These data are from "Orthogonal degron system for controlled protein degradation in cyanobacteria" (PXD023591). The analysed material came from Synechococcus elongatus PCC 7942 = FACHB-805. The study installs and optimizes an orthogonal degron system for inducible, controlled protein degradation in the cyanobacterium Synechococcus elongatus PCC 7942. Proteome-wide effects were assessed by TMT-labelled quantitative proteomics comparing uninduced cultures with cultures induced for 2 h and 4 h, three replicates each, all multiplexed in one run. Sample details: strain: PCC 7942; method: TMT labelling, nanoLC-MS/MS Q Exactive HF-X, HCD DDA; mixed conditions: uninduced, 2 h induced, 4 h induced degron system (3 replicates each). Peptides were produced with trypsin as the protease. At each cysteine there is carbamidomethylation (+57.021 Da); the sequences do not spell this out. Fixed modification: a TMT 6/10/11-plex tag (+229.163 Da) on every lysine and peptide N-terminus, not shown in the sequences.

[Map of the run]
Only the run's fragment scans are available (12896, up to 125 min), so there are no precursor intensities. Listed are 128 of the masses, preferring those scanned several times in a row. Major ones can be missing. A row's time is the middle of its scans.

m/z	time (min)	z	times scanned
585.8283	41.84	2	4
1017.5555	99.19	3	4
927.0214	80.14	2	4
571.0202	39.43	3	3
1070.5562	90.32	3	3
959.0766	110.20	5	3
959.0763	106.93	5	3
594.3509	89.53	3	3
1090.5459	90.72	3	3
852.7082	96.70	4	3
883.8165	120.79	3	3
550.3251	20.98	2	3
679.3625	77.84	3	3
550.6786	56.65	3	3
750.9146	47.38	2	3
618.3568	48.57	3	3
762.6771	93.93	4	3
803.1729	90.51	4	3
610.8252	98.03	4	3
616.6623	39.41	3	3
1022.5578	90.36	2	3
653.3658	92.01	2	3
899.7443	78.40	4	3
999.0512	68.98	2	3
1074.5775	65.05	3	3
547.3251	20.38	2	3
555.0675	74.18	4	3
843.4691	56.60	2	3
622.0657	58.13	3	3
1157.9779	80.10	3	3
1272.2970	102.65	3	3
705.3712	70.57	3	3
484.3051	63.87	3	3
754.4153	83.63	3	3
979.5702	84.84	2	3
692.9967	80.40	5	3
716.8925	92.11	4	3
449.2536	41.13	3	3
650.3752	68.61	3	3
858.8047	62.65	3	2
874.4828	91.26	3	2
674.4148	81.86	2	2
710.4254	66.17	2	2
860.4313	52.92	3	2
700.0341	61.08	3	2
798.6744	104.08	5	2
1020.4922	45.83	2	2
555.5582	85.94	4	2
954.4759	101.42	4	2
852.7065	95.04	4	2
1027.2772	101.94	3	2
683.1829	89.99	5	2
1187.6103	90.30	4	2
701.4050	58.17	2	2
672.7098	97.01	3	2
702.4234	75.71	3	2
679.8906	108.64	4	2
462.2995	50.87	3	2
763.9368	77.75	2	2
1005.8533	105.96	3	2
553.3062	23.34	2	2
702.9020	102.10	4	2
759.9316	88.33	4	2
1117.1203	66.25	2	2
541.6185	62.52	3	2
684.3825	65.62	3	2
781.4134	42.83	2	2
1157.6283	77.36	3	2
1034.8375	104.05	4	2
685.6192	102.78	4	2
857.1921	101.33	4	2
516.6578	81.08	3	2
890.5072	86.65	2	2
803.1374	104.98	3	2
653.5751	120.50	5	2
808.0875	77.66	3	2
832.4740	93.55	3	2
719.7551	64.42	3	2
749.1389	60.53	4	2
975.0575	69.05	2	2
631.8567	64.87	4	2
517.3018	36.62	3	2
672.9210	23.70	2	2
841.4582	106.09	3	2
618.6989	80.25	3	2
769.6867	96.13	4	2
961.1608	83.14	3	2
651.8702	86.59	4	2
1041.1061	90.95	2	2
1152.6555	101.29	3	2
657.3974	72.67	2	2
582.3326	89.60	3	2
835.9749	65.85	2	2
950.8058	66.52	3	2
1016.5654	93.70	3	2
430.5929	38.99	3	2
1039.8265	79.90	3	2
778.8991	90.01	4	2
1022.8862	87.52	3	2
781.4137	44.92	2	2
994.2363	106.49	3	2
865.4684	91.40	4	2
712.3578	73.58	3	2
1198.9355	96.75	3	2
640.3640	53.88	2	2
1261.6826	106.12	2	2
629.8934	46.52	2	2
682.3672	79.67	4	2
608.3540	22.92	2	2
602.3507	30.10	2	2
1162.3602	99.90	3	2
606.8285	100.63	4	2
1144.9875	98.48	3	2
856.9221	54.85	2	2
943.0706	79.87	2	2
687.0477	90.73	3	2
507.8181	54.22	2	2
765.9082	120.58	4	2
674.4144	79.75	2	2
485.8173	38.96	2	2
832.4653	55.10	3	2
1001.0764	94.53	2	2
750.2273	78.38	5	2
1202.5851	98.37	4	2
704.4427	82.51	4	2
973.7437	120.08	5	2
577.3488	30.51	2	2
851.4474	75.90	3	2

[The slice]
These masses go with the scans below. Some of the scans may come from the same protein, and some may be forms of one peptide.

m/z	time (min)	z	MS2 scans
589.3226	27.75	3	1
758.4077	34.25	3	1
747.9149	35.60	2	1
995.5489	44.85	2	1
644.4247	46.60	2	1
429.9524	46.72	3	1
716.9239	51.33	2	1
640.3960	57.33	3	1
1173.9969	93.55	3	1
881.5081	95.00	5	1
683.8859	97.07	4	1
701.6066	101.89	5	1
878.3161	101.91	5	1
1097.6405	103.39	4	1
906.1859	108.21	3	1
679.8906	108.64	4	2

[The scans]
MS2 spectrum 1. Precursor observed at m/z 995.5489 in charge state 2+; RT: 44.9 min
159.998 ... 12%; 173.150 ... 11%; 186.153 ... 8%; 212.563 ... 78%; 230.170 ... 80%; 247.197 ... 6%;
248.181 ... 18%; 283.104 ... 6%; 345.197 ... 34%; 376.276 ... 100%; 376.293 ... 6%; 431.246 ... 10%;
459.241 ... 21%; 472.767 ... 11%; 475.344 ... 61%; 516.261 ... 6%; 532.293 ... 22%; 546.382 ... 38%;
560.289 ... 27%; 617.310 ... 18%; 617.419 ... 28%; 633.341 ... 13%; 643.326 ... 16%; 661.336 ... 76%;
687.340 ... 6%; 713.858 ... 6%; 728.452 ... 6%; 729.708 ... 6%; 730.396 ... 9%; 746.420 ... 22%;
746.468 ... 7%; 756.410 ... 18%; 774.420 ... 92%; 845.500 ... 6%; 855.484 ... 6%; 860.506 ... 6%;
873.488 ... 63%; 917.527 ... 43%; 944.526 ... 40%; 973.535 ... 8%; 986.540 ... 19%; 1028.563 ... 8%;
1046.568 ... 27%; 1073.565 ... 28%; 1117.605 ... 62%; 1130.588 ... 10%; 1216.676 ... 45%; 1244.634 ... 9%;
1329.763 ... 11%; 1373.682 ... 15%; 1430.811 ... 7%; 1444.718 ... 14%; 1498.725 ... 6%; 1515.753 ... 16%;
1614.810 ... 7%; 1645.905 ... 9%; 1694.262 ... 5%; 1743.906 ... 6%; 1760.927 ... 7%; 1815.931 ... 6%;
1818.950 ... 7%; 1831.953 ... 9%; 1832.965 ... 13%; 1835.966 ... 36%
Top candidate: DNTTIVAEGNEAAVK
P(correct): 99%
Alternative assignments: none
Fragment annotation: [(376.276, "y1 +K"), (475.344, "y2 +V"), (546.382, "y3 +A"), (617.419, "y4 +A"), (746.468, "y5 +E"), (860.506, "y6 +N"), (917.527, "y7 +G"), (1046.568, "y8 +E"), (1117.605, "y9 +A"), (1216.676, "y10 +V"), (1329.763, "y11 +I"), (1430.811, "y12 +T"), (1645.905, "y14 +NT"), (345.197, "b1 +D"), (459.241, "b2 +N"), (560.289, "b3 +T"), (661.336, "b4 +T"), (774.420, "b5 +I"), (873.488, "b6 +V"), (944.526, "b7 +A"), (1073.565, "b8 +E"), (1130.588, "b9 +G"), (1244.634, "b10 +N"), (1373.682, "b11 +E"), (1444.718, "b12 +A"), (1515.753, "b13 +A"), (1614.810, "b14 +V"), (728.452, "y5-H2O"), (1028.563, "y8-H2O"), (643.326, "b4-H2O"), (756.410, "b5-H2O"), (855.484, "b6-H2O"), (1498.725, "b13-NH3"), (431.246, "a2"), (532.293, "a3"), (633.341, "a4"), (746.420, "a5"), (845.500, "a6"), (986.540, "precursor-H2O++"), (230.170, "cleaved tag")]

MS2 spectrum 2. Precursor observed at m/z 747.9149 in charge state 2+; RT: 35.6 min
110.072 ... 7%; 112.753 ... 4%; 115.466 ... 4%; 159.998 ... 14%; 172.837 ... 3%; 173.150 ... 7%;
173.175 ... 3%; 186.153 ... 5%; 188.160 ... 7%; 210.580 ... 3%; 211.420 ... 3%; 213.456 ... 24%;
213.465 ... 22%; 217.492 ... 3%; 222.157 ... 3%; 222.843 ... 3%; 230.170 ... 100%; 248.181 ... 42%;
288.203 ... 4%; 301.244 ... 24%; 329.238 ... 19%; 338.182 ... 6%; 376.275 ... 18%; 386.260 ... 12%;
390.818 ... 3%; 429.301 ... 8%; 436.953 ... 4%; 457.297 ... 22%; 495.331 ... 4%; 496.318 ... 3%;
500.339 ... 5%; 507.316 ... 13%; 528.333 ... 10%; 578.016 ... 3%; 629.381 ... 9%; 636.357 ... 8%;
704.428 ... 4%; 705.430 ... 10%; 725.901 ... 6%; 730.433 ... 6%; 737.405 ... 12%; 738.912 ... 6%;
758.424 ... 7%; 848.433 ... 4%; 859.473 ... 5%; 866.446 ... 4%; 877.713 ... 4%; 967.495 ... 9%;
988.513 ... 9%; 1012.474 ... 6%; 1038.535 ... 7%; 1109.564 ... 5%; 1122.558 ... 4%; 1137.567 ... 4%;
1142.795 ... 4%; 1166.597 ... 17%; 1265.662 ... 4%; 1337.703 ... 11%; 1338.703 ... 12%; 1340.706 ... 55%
Top candidate: VGAATETEMK
P(correct): 99%
Alternative assignments: none
Fragment annotation: [(376.275, "y1 +K"), (507.316, "y2 +M"), (636.357, "y3 +E"), (737.405, "y4 +T"), (866.446, "y5 +E"), (967.495, "y6 +T"), (1038.535, "y7 +A"), (1109.564, "y8 +A"), (1166.597, "y9 +G"), (329.238, "b1 +V"), (386.260, "b2 +G"), (457.297, "b3 +A"), (528.333, "b4 +A"), (629.381, "b5 +T"), (758.424, "b6 +E"), (859.473, "b7 +T"), (988.513, "b8 +E"), (848.433, "y5-H2O"), (301.244, "a1"), (429.301, "a3"), (500.339, "a4"), (730.433, "a6"), (738.912, "precursor-H2O++"), (230.170, "cleaved tag")]

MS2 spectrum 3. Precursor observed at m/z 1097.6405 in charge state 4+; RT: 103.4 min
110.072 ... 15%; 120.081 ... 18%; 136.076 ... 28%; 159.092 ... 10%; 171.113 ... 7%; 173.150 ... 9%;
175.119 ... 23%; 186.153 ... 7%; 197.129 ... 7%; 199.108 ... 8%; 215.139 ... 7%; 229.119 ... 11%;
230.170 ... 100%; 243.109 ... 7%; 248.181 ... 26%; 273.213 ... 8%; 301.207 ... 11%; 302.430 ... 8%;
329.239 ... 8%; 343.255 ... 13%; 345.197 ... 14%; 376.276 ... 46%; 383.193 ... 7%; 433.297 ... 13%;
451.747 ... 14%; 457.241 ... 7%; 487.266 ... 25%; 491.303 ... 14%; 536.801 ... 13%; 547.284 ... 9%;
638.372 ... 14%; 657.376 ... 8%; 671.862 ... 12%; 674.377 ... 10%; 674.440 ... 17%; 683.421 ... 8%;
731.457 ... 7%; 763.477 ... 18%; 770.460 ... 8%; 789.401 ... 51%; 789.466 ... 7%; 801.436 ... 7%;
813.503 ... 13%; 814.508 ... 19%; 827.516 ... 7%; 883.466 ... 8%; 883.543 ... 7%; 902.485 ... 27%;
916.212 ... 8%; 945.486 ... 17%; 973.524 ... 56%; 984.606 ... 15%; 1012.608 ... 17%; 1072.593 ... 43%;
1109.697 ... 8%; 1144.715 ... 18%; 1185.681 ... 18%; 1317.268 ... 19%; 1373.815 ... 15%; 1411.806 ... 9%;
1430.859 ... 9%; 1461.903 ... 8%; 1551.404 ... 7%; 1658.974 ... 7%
Top candidate: AMLEDIAVLTGGQLITEDAGLKLDTTKLDQLGK
P(correct): 99%
Alternative assignments: none
Fragment annotation: [(376.276, "y1 +K"), (433.297, "y2 +G"), (674.440, "y4 +QL"), (789.466, "y5 +D"), (1461.903, "y9"), (731.457, "y9++"), (1144.715, "y15++"), (763.477, "y15+++"), (1317.268, "y18++ +TED"), (1373.815, "y19++ +I"), (916.212, "y19+++"), (1551.404, "y23++"), (301.207, "b1 +A"), (674.377, "b4 +MLE"), (789.401, "b5 +D"), (902.485, "b6 +I"), (973.524, "b7 +A"), (1072.593, "b8 +V"), (1185.681, "b9 +L"), (273.213, "a1"), (171.113, "int. AV"), (197.129, "int. LT-H2O"), (215.139, "int. LT"), (229.119, "int. DI"), (243.109, "int. GGQ"), (230.170, "cleaved tag")]

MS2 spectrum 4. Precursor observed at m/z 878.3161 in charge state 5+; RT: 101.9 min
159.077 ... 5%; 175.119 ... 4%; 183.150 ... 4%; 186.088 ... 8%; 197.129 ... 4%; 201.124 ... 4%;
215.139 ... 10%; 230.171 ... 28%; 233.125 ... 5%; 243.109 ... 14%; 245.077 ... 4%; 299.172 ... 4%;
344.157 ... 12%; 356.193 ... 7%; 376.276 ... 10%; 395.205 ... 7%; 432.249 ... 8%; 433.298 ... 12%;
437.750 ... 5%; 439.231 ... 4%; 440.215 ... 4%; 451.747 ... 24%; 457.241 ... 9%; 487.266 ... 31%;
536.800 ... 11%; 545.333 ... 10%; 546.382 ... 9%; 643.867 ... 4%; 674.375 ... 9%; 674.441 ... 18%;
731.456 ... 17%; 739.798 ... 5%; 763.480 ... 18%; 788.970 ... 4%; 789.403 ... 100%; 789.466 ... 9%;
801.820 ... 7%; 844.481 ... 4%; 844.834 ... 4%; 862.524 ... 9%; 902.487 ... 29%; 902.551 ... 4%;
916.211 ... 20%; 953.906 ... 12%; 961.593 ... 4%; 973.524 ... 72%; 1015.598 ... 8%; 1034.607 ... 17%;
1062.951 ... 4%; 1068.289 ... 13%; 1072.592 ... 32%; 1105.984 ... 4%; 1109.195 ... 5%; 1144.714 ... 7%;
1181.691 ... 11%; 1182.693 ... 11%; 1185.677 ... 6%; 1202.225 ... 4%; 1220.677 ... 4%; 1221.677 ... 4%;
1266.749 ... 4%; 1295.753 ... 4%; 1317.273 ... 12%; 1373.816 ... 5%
Same neutral mass as scan 3, at another charge. Recurring here: that scan's y4, y5, y9++, y15++, y15+++, y18++, y19++ and y19+++.
Top candidate: AMLEDIAVLTGGQLITEDAGLKLDTTKLDQLGK
P(correct): 99%
Alternative assignments: none
Fragment annotation: [(376.276, "y1 +K"), (433.298, "y2 +G"), (546.382, "y3 +L"), (674.441, "y4 +Q"), (789.466, "y5 +D"), (902.551, "y6 +L"), (731.456, "y9++ +TTK"), (788.970, "y10++ +D"), (1109.195, "y14++"), (739.798, "y14+++"), (1144.714, "y15++ +A"), (763.480, "y15+++"), (1202.225, "y16++ +D"), (801.820, "y16+++"), (1266.749, "y17++ +E"), (844.834, "y17+++"), (1317.273, "y18++ +T"), (1373.816, "y19++ +I"), (916.211, "y19+++"), (953.906, "y20+++ +L"), (1015.598, "y22+++ +GQ"), (1034.607, "y23+++ +G"), (1068.289, "y24+++ +T"), (1105.984, "y25+++ +L"), (432.249, "b2 +AM"), (545.333, "b3 +L"), (674.375, "b4 +E"), (789.403, "b5 +D"), (902.487, "b6 +I"), (973.524, "b7 +A"), (1072.592, "b8 +V"), (1185.677, "b9 +L"), (159.077, "int. TG"), (186.088, "int. GQ"), (197.129, "int. LT-H2O"), (215.139, "int. LT"), (243.109, "int. GGQ"), (245.077, "int. ED"), (299.172, "int. GQL"), (344.157, "int. TGGQ"), (356.193, "int. GGQL"), (230.171, "cleaved tag")]

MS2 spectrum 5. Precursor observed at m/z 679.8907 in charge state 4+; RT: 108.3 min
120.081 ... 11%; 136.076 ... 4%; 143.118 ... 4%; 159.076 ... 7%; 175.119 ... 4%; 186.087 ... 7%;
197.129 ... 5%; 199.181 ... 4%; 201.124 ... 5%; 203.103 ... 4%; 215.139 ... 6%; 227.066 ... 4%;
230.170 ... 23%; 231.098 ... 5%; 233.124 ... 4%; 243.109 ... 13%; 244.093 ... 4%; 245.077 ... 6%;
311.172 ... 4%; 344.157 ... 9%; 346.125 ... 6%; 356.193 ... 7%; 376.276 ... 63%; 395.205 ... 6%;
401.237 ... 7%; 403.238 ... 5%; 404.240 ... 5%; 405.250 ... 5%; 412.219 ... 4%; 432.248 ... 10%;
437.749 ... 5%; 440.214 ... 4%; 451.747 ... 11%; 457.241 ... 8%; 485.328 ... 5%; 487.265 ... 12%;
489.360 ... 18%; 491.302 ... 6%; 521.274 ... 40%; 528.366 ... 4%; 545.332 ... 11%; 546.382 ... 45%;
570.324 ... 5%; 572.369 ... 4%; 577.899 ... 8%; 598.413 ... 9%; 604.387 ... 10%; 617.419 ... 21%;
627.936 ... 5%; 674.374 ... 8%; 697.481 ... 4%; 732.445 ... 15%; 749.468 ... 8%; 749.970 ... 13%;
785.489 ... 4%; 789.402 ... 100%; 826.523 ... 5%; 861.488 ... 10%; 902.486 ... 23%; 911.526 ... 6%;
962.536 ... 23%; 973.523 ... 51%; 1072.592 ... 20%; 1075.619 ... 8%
Against scan 3, this peptide measures about 1671.00 Da lighter. The peaks in common include scan 3's b4, b5, b6, b7, b8 and y1.
Top candidate: AMLEDIAVLTGGQLITEDAGLK
P(correct): 99%
Alternative assignments: none
Fragment annotation: [(376.276, "y1 +K"), (489.360, "y2 +L"), (546.382, "y3 +G"), (617.419, "y4 +A"), (732.445, "y5 +D"), (861.488, "y6 +E"), (962.536, "y7 +T"), (1075.619, "y8 +I"), (432.248, "b2 +AM"), (545.332, "b3 +L"), (674.374, "b4 +E"), (789.402, "b5 +D"), (902.486, "b6 +I"), (973.523, "b7 +A"), (1072.592, "b8 +V"), (159.076, "int. TG"), (186.087, "int. GQ"), (197.129, "int. LT-H2O"), (203.103, "int. TE-CO"), (215.139, "int. LT"), (227.066, "int. ED-H2O"), (231.098, "int. TE"), (243.109, "int. GGQ"), (244.093, "int. DAG"), (245.077, "int. ED"), (344.157, "int. TGGQ"), (346.125, "int. TED"), (356.193, "int. GGQL"), (230.170, "cleaved tag")]

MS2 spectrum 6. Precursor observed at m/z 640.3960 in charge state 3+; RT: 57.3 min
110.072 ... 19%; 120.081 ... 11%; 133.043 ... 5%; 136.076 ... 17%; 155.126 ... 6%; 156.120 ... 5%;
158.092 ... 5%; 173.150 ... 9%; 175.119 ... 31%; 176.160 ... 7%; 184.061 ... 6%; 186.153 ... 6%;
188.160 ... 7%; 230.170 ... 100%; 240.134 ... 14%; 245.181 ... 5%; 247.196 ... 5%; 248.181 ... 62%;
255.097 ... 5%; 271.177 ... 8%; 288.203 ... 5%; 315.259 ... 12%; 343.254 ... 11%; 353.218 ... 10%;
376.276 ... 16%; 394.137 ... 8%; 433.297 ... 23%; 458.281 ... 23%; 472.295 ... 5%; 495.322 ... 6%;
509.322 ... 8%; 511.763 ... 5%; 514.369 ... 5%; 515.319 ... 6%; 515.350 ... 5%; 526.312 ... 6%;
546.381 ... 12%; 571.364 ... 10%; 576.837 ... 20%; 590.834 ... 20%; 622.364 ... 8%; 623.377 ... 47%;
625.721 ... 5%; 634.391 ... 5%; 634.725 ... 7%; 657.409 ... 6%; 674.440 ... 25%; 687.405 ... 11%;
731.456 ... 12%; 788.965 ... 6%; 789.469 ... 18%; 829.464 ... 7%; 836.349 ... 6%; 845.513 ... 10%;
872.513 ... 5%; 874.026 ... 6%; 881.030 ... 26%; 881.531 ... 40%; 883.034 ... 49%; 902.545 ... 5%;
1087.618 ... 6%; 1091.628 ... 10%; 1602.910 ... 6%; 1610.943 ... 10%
Relative to scan 3, the neutral mass is about 2468.37 Da lighter. The peaks in common include that scan's y1, y2, y4, y5 and y9++.
Top candidate: LDTTKLDQLGK
P(correct): 99%
Alternative assignments: none
Fragment annotation: [(376.276, "y1 +K"), (433.297, "y2 +G"), (546.381, "y3 +L"), (674.440, "y4 +Q"), (789.469, "y5 +D"), (902.545, "y6 +L"), (731.456, "y9++ +TTK"), (788.965, "y10++ +D"), (526.312, "y10+++"), (343.254, "b1 +L"), (458.281, "b2 +D"), (509.322, "b5++ +TTK"), (623.377, "b7++ +LD"), (687.405, "b8++ +Q"), (657.409, "y4-NH3"), (315.259, "a1"), (634.391, "precursor-H2O+++"), (634.725, "precursor-NH3+++"), (230.170, "cleaved tag")]

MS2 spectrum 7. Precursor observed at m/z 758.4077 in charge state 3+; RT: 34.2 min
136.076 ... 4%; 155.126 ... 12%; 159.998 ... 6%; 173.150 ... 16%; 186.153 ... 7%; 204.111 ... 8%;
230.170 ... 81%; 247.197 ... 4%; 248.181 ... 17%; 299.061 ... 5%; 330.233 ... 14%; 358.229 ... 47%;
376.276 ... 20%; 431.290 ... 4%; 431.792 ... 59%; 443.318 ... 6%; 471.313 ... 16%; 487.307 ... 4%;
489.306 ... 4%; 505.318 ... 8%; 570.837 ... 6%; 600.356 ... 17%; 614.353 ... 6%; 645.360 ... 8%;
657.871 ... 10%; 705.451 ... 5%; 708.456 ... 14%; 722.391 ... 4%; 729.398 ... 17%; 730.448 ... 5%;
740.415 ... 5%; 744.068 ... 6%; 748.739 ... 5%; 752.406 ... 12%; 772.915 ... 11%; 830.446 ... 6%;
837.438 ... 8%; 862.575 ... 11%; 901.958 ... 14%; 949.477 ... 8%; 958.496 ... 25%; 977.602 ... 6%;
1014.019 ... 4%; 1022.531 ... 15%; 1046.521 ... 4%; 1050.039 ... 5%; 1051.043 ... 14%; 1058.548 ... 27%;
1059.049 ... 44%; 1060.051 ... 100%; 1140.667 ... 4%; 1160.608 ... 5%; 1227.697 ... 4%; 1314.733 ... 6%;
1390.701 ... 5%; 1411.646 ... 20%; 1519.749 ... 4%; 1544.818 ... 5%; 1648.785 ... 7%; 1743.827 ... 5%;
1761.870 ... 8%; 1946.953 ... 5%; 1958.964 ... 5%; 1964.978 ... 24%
Top candidate: QIEETESSYDKEK
P(correct): 99%
Alternative assignments: none
Fragment annotation: [(376.276, "y1 +K"), (505.318, "y2 +E"), (862.575, "y3 +K"), (431.792, "y3++"), (977.602, "y4 +D"), (489.306, "y4++"), (1140.667, "y5 +Y"), (570.837, "y5++"), (1227.697, "y6 +S"), (614.353, "y6++"), (1314.733, "y7 +S"), (657.871, "y7++"), (722.391, "y8++ +E"), (1544.818, "y9 +T"), (772.915, "y9++"), (837.438, "y10++ +E"), (901.958, "y11++ +E"), (958.496, "y12++ +I"), (358.229, "b1 +Q"), (471.313, "b2 +I"), (600.356, "b3 +E"), (729.398, "b4 +E"), (830.446, "b5 +T"), (1046.521, "b7 +ES"), (1411.646, "b10 +SYD"), (949.477, "b12++ +KE"), (487.307, "y2-H2O"), (330.233, "a1"), (443.318, "a2"), (752.406, "precursor-H2O+++"), (136.076, "immonium Y"), (230.170, "cleaved tag")]

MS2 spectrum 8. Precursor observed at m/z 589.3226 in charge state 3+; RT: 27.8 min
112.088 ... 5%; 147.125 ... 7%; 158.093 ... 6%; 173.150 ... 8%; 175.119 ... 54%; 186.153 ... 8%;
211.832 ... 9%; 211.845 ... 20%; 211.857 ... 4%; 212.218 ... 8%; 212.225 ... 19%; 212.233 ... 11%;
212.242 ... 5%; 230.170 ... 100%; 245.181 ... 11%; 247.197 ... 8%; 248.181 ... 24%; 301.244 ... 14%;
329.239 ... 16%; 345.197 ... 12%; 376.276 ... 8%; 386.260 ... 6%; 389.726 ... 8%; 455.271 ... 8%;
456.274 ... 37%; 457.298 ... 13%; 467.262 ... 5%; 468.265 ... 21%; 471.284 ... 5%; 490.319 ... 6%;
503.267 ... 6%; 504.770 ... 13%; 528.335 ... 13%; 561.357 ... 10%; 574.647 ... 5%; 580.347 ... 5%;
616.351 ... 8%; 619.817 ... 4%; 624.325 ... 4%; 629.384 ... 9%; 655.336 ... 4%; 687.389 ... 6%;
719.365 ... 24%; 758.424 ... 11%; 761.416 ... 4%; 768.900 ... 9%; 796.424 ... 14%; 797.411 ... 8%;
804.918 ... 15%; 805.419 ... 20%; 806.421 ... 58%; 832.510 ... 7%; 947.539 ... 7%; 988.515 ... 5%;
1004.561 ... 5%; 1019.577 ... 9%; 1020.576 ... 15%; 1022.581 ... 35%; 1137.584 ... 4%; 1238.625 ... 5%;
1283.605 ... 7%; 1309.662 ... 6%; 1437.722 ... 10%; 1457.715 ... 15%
Relative to scan 2, the neutral mass is about 271.13 Da heavier. Recurring here: that scan's b1, b2, b3, b4, b5, b6 and b8. Moved by the same mass: scan 2's y5 to 1137.584 (y7 here), y6 to 1238.625 (y8 here), y7 to 1309.662 (y9 here), y9 to 1437.722 (y11 here).
Top candidate: VGAATETEMKDR
P(correct): 99%
Alternative assignments: none
Fragment annotation: [(175.119, "y1 +R"), (389.726, "y4++ +MKD"), (504.770, "y6++ +TE"), (1137.584, "y7 +E"), (1238.625, "y8 +T"), (619.817, "y8++"), (1309.662, "y9 +A"), (655.336, "y9++"), (1437.722, "y11 +GA"), (719.365, "y11++"), (329.239, "b1 +V"), (386.260, "b2 +G"), (457.298, "b3 +A"), (528.335, "b4 +A"), (629.384, "b5 +T"), (758.424, "b6 +E"), (988.515, "b8 +TE"), (796.424, "b11++ +MKD"), (158.093, "y1-NH3"), (761.416, "y4-NH3"), (301.244, "a1"), (112.088, "immonium R-NH3"), (230.170, "cleaved tag")]
Apparently also in the isolation window: DTGLANK/2 at m/z 588.85, with y1 376.276, y2 490.319, b3 503.267, y3 561.357, b4 616.351, b5 687.389, y6 832.510

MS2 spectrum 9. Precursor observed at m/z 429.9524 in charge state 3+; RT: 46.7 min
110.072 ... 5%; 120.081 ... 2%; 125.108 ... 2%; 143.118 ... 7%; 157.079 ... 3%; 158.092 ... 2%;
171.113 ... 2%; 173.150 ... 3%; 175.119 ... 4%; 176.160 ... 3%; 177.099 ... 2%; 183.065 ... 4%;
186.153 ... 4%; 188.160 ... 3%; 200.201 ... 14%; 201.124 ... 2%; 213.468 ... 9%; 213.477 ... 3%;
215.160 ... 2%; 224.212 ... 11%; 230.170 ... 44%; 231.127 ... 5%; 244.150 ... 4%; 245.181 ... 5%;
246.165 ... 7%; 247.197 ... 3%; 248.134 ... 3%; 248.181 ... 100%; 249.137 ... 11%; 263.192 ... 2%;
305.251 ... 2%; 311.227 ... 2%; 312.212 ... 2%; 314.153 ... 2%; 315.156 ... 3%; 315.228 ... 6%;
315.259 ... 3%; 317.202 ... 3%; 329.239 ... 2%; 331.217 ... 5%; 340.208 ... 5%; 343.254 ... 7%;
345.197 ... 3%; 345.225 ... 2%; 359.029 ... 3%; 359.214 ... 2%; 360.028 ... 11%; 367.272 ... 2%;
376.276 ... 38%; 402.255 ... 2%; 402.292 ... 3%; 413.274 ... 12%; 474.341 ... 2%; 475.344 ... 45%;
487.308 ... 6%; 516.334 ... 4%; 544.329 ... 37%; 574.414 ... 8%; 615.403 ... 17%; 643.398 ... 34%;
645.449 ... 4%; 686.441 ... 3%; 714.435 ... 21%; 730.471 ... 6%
Top candidate: LSGGVAVVK
P(correct): 99%
Alternative assignments: none
Fragment annotation: [(376.276, "y1 +K"), (475.344, "y2 +V"), (574.414, "y3 +V"), (645.449, "y4 +A"), (343.254, "b1 +L"), (487.308, "b3 +SG"), (544.329, "b4 +G"), (643.398, "b5 +V"), (714.435, "b6 +A"), (315.259, "a1"), (402.292, "a2"), (516.334, "a4"), (615.403, "a5"), (686.441, "a6"), (230.170, "cleaved tag")]

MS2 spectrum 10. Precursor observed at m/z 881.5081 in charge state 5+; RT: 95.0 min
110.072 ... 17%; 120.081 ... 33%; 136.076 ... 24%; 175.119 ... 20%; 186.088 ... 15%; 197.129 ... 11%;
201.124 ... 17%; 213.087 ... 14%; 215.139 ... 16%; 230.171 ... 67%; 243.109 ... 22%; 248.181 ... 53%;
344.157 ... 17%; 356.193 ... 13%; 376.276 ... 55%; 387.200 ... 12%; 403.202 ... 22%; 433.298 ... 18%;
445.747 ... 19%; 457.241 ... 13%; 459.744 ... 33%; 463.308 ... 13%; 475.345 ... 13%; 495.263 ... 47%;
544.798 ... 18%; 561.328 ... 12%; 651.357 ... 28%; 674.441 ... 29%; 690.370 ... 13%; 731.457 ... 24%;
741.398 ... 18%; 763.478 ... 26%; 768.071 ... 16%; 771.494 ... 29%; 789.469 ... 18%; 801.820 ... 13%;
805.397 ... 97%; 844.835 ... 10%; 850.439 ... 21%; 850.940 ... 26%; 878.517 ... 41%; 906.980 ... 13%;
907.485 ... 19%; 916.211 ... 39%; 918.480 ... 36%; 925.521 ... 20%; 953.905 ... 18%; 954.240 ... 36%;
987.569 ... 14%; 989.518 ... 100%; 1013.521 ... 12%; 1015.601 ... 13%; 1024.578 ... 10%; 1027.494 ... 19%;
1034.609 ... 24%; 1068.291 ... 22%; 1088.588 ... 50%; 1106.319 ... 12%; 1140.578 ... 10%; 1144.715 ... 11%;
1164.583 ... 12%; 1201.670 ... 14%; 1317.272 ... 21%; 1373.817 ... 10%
Against scan 4, the neutral mass is about 15.96 Da heavier. Shared peaks include that scan's y17+++, y18++, y19++, y19+++, y20+++, y22+++, y23+++ and y24+++.
Top candidate: AM[Oxidation]LEDIAVLTGGQLITEDAGLKLDTTKLDQLGK
P(correct): 99%
Alternative assignments: none
Fragment annotation: [(376.276, "y1 +K"), (433.298, "y2 +G"), (674.441, "y4 +QL"), (789.469, "y5 +D"), (731.457, "y9++"), (1144.715, "y15++"), (763.478, "y15+++"), (801.820, "y16+++ +D"), (844.835, "y17+++ +E"), (1317.272, "y18++ +T"), (878.517, "y18+++"), (1373.817, "y19++ +I"), (916.211, "y19+++"), (953.905, "y20+++ +L"), (1015.601, "y22+++ +GQ"), (1034.609, "y23+++ +G"), (1068.291, "y24+++ +T"), (561.328, "b3 +AM[Oxidation]L"), (690.370, "b4 +E"), (805.397, "b5 +D"), (918.480, "b6 +I"), (989.518, "b7 +A"), (1088.588, "b8 +V"), (1201.670, "b9 +L"), (741.398, "b5-CH4SO"), (925.521, "b7-CH4SO"), (186.088, "int. GQ"), (197.129, "int. LT-H2O"), (215.139, "int. LT"), (243.109, "int. GGQ"), (344.157, "int. TGGQ"), (356.193, "int. GGQL"), (230.171, "cleaved tag"), (954.240, "y20+++ isotope")]
Apparently also in the isolation window: FSFEETGITASFYGGSLNGQTITDPAQVK/4 at m/z 881.70, with y2 475.345, y5 771.494, y7 987.569, b7 1027.494, b8 1140.578

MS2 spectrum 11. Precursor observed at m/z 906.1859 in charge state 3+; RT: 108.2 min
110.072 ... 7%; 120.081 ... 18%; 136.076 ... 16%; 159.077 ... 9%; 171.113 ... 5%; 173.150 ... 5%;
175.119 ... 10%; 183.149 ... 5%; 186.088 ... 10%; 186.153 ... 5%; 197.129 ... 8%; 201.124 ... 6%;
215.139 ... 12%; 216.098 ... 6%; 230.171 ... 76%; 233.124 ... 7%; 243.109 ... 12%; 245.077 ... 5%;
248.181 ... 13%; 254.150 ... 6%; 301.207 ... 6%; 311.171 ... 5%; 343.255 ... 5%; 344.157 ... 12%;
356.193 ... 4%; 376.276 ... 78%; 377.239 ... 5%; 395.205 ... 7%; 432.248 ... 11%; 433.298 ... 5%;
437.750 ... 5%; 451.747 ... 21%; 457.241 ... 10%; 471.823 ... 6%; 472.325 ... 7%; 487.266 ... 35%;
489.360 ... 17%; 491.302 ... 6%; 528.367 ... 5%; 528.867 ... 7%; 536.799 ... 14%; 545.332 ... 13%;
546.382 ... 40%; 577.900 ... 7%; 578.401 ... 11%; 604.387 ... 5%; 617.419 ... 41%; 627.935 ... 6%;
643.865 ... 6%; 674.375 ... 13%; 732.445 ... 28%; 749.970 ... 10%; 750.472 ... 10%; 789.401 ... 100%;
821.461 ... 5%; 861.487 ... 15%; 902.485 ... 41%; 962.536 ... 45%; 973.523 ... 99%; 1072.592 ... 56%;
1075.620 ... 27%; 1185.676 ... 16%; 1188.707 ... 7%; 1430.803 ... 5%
The same neutral mass as scan 5, at another charge and at about the same time. Recurring here: that scan's y1, y2, y3, y4, y5, y6, y7 and y8.
Top candidate: AMLEDIAVLTGGQLITEDAGLK
P(correct): 99%
Alternative assignments: none
Fragment annotation: [(376.276, "y1 +K"), (489.360, "y2 +L"), (546.382, "y3 +G"), (617.419, "y4 +A"), (732.445, "y5 +D"), (861.487, "y6 +E"), (962.536, "y7 +T"), (1075.620, "y8 +I"), (1188.707, "y9 +L"), (1430.803, "y12 +GGQ"), (301.207, "b1 +A"), (432.248, "b2 +M"), (545.332, "b3 +L"), (674.375, "b4 +E"), (789.401, "b5 +D"), (902.485, "b6 +I"), (973.523, "b7 +A"), (1072.592, "b8 +V"), (1185.676, "b9 +L"), (159.077, "int. TG"), (171.113, "int. AV"), (186.088, "int. GQ"), (197.129, "int. LT-H2O"), (215.139, "int. LT"), (216.098, "int. TGG"), (243.109, "int. GGQ"), (245.077, "int. ED"), (344.157, "int. TGGQ"), (356.193, "int. GGQL"), (230.171, "cleaved tag")]

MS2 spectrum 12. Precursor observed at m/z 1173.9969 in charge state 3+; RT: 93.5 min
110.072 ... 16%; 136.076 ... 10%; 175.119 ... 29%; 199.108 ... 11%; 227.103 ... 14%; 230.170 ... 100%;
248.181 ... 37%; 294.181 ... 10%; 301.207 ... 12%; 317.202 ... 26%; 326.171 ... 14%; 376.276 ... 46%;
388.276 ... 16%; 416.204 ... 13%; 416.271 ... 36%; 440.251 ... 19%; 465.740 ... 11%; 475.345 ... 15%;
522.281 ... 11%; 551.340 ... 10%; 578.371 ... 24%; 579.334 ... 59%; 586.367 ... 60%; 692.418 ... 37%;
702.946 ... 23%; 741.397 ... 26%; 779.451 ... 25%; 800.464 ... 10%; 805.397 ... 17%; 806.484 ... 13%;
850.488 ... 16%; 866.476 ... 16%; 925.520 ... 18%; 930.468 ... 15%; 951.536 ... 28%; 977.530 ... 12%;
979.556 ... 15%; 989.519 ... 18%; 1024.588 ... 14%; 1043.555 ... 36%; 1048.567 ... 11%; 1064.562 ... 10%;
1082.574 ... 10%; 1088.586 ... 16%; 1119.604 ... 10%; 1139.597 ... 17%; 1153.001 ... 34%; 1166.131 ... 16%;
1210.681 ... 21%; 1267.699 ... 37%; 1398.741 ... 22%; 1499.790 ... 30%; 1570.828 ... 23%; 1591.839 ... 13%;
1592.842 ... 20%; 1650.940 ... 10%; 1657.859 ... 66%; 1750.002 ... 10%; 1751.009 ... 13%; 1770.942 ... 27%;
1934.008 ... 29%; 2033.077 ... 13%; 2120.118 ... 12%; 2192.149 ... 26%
Relative to scan 10, the neutral mass is about 883.54 Da lighter. Shared peaks include scan 10's b5, b7, b8 and y1. Moved by the same mass, divided by the ion's charge: that scan's y15++ to 702.946 (y9++ here).
Top candidate: AM[Oxidation]LEDIAVLTGGQLITEDAGLKLDTTK
P(correct): 90%
Alternative assignments: none
Fragment annotation: [(376.276, "y1 +K"), (578.371, "y3 +TT"), (806.484, "y5 +LD"), (702.946, "y9++"), (1750.002, "y12 +TED"), (301.207, "b1 +A"), (805.397, "b5"), (989.519, "b7 +IA"), (1088.586, "b8 +V"), (741.397, "b5-CH4SO"), (925.520, "b7-CH4SO"), (1024.588, "b8-CH4SO"), (1398.741, "b12-H2O"), (230.170, "cleaved tag"), (1751.009, "y12 isotope")]

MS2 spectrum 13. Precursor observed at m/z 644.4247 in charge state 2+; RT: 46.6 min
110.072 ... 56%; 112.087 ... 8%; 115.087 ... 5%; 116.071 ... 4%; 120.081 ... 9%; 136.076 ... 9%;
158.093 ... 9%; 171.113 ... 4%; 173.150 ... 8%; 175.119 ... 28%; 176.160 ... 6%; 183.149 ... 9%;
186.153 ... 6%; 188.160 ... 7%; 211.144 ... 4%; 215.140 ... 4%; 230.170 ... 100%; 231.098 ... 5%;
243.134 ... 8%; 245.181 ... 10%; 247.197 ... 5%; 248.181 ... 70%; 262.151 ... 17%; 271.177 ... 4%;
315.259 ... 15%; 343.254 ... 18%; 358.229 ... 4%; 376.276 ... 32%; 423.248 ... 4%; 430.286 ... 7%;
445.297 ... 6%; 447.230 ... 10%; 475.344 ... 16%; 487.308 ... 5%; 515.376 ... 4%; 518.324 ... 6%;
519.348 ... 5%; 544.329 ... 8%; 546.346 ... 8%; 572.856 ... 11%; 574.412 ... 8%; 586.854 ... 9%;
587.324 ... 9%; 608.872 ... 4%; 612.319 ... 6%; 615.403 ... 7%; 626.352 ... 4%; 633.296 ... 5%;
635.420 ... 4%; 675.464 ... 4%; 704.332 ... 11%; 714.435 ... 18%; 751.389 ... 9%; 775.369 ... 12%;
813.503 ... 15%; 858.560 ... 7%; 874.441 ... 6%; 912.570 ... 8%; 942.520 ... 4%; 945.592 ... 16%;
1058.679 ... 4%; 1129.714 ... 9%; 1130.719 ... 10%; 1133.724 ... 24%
The same neutral mass as scan 9, in a different charge state and at about the same time. Recurring here: scan 9's b1, b3, b4, b6, y1, y2 and y3.
Top candidate: LSGGVAVVK
P(correct): 99%
Alternative assignments: none
Fragment annotation: [(376.276, "y1 +K"), (475.344, "y2 +V"), (574.412, "y3 +V"), (858.560, "y7"), (945.592, "y8 +S"), (343.254, "b1 +L"), (430.286, "b2 +S"), (487.308, "b3 +G"), (544.329, "b4 +G"), (714.435, "b6 +VA"), (813.503, "b7 +V"), (912.570, "b8 +V"), (315.259, "a1"), (635.420, "precursor-H2O++"), (230.170, "cleaved tag")]

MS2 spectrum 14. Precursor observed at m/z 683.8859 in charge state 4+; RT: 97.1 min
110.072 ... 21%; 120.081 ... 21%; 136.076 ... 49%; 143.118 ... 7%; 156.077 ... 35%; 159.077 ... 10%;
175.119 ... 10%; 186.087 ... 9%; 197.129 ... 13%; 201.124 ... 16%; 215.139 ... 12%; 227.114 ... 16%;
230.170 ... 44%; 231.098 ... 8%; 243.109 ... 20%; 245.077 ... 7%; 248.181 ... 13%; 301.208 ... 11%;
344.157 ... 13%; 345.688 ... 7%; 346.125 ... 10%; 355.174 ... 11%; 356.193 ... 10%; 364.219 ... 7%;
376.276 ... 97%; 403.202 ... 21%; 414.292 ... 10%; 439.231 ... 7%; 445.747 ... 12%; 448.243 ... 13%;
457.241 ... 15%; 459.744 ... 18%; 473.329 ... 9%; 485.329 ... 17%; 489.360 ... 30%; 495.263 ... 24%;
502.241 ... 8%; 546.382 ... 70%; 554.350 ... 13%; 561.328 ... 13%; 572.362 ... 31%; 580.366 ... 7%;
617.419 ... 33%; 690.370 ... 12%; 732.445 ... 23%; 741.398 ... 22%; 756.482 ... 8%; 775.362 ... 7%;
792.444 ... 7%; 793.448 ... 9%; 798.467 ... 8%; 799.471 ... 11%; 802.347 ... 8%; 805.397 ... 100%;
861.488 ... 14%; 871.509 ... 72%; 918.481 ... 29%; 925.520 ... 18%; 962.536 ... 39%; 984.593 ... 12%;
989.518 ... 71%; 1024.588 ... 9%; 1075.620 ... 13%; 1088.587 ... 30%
Compared with scan 11, the neutral mass is about 15.98 Da heavier. Shared peaks include scan 11's y1, y2, y3, y4, y5, y6, y7 and y8. Shifted by that mass: that scan's b4 to 690.370, b5 to 805.397, b6 to 918.481, b7 to 989.518, b8 to 1088.587.
Top candidate: AM[Oxidation]LEDIAVLTGGQLITEDAGLK
P(correct): 99%
Alternative assignments: none
Fragment annotation: [(376.276, "y1 +K"), (489.360, "y2 +L"), (546.382, "y3 +G"), (617.419, "y4 +A"), (732.445, "y5 +D"), (861.488, "y6 +E"), (962.536, "y7 +T"), (1075.620, "y8 +I"), (301.208, "b1 +A"), (448.243, "b2 +M[Oxidation]"), (561.328, "b3 +L"), (690.370, "b4 +E"), (805.397, "b5 +D"), (918.481, "b6 +I"), (989.518, "b7 +A"), (1088.587, "b8 +V"), (741.398, "b5-CH4SO"), (925.520, "b7-CH4SO"), (1024.588, "b8-CH4SO"), (159.077, "int. TG"), (186.087, "int. GQ"), (197.129, "int. LT-H2O"), (215.139, "int. LT"), (231.098, "int. TE"), (243.109, "int. GGQ"), (245.077, "int. ED"), (344.157, "int. TGGQ"), (346.125, "int. TED"), (356.193, "int. GGQL"), (230.170, "cleaved tag")]

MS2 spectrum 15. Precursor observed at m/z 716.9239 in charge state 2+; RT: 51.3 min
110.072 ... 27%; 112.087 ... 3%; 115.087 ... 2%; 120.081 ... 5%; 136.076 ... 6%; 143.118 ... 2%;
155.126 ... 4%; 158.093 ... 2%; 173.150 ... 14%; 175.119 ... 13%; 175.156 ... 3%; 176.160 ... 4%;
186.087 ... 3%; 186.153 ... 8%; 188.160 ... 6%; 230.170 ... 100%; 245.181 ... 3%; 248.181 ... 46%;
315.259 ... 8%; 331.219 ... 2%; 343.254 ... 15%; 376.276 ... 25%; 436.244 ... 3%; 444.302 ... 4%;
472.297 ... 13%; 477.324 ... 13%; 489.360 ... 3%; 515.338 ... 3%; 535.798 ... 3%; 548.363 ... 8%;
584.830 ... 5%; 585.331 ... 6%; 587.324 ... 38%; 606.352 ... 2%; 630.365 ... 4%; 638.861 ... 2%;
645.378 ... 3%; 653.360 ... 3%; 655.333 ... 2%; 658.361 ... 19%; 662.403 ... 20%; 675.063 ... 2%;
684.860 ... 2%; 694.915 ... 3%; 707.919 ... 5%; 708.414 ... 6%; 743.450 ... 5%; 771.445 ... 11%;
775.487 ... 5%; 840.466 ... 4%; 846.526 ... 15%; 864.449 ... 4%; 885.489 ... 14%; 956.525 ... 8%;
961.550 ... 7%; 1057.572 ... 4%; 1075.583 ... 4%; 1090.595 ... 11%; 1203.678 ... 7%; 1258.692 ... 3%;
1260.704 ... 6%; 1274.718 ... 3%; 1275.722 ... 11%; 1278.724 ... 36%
Top candidate: LEDAINATK
P(correct): 99%
Alternative assignments: none
Fragment annotation: [(376.276, "y1 +K"), (477.324, "y2 +T"), (548.363, "y3 +A"), (662.403, "y4 +N"), (775.487, "y5 +I"), (846.526, "y6 +A"), (961.550, "y7 +D"), (1090.595, "y8 +E"), (343.254, "b1 +L"), (472.297, "b2 +E"), (587.324, "b3 +D"), (658.361, "b4 +A"), (771.445, "b5 +I"), (885.489, "b6 +N"), (956.525, "b7 +A"), (1057.572, "b8 +T"), (645.378, "y4-NH3"), (315.259, "a1"), (444.302, "a2"), (630.365, "a4"), (743.450, "a5"), (707.919, "precursor-H2O++"), (708.414, "precursor-NH3++"), (230.170, "cleaved tag")]

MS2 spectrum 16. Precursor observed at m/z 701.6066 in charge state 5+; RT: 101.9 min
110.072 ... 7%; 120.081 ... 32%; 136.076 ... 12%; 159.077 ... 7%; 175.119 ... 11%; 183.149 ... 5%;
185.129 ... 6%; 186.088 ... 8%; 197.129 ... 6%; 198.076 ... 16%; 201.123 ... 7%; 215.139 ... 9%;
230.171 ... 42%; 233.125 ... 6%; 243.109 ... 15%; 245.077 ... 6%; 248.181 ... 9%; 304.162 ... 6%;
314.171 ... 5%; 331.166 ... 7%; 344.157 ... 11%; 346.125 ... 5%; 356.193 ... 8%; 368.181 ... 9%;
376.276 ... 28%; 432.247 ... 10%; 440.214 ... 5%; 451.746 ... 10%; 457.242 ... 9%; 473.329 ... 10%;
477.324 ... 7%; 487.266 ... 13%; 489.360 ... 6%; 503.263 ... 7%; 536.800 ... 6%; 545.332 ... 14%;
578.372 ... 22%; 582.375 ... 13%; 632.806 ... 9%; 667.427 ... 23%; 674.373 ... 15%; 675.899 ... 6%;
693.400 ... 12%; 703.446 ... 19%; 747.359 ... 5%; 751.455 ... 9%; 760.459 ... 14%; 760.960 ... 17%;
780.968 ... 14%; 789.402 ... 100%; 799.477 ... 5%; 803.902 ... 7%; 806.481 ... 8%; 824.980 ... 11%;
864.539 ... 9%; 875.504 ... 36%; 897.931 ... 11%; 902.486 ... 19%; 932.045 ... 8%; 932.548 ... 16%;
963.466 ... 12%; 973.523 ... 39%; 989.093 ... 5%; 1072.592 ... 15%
Relative to scan 12, the neutral mass is about 15.97 Da lighter. The peaks in common include that scan's y1, y3 and y5. Shifted by that mass: that scan's b8 to 1072.592.
Top candidate: AMLEDIAVLTGGQLITEDAGLKLDTTK
P(correct): 99%
Alternative assignments: none
Fragment annotation: [(376.276, "y1 +K"), (477.324, "y2 +T"), (578.372, "y3 +T"), (693.400, "y4 +D"), (806.481, "y5 +L"), (582.375, "y6++ +K"), (667.427, "y8++ +GL"), (760.459, "y10++ +DA"), (824.980, "y11++ +E"), (875.504, "y12++ +T"), (932.045, "y13++ +I"), (432.247, "b2 +AM"), (545.332, "b3 +L"), (674.373, "b4 +E"), (789.402, "b5 +D"), (902.486, "b6 +I"), (973.523, "b7 +A"), (1072.592, "b8 +V"), (751.455, "y10-H2O++"), (159.077, "int. TG"), (185.129, "int. IA"), (186.088, "int. GQ"), (197.129, "int. LT-H2O"), (215.139, "int. LT"), (243.109, "int. GGQ"), (245.077, "int. ED"), (344.157, "int. TGGQ"), (346.125, "int. TED"), (356.193, "int. GGQL"), (230.171, "cleaved tag"), (760.960, "y10++ isotope"), (932.548, "y13++ isotope")]

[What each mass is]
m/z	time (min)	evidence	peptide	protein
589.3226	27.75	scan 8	VGAATETEMKDR	groEL
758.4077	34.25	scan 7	QIEETESSYDKEK	groEL
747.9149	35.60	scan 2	VGAATETEMK	groEL
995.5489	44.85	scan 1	DNTTIVAEGNEAAVK	groEL
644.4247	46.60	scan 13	LSGGVAVVK	groEL
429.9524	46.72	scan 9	LSGGVAVVK	groEL
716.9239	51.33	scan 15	LEDAINATK	groEL
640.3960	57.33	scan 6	LDTTKLDQLGK	groEL
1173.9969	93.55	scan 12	AM[Oxidation]LEDIAVLTGGQLITEDAGLKLDTTK	groEL
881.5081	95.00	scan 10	AM[Oxidation]LEDIAVLTGGQLITEDAGLKLDTTKLDQLGK	groEL
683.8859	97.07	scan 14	AM[Oxidation]LEDIAVLTGGQLITEDAGLK	groEL
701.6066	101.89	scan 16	AMLEDIAVLTGGQLITEDAGLKLDTTK	groEL
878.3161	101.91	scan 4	AMLEDIAVLTGGQLITEDAGLKLDTTKLDQLGK	groEL
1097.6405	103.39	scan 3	AMLEDIAVLTGGQLITEDAGLKLDTTKLDQLGK	groEL
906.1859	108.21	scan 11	AMLEDIAVLTGGQLITEDAGLK	groEL
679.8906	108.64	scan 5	AMLEDIAVLTGGQLITEDAGLK	groEL

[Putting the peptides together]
- Scans 1, 2, 3, 4, 5, 6, 7, 8, 9, 10, 11, 12, 13, 14, 15 and 16: 10 peptides of Chaperonin GroEL (groEL, P22879). These scans cover residues 286-318, 327-341, 350-362, 370-390 and 394-402 of its 544 residues.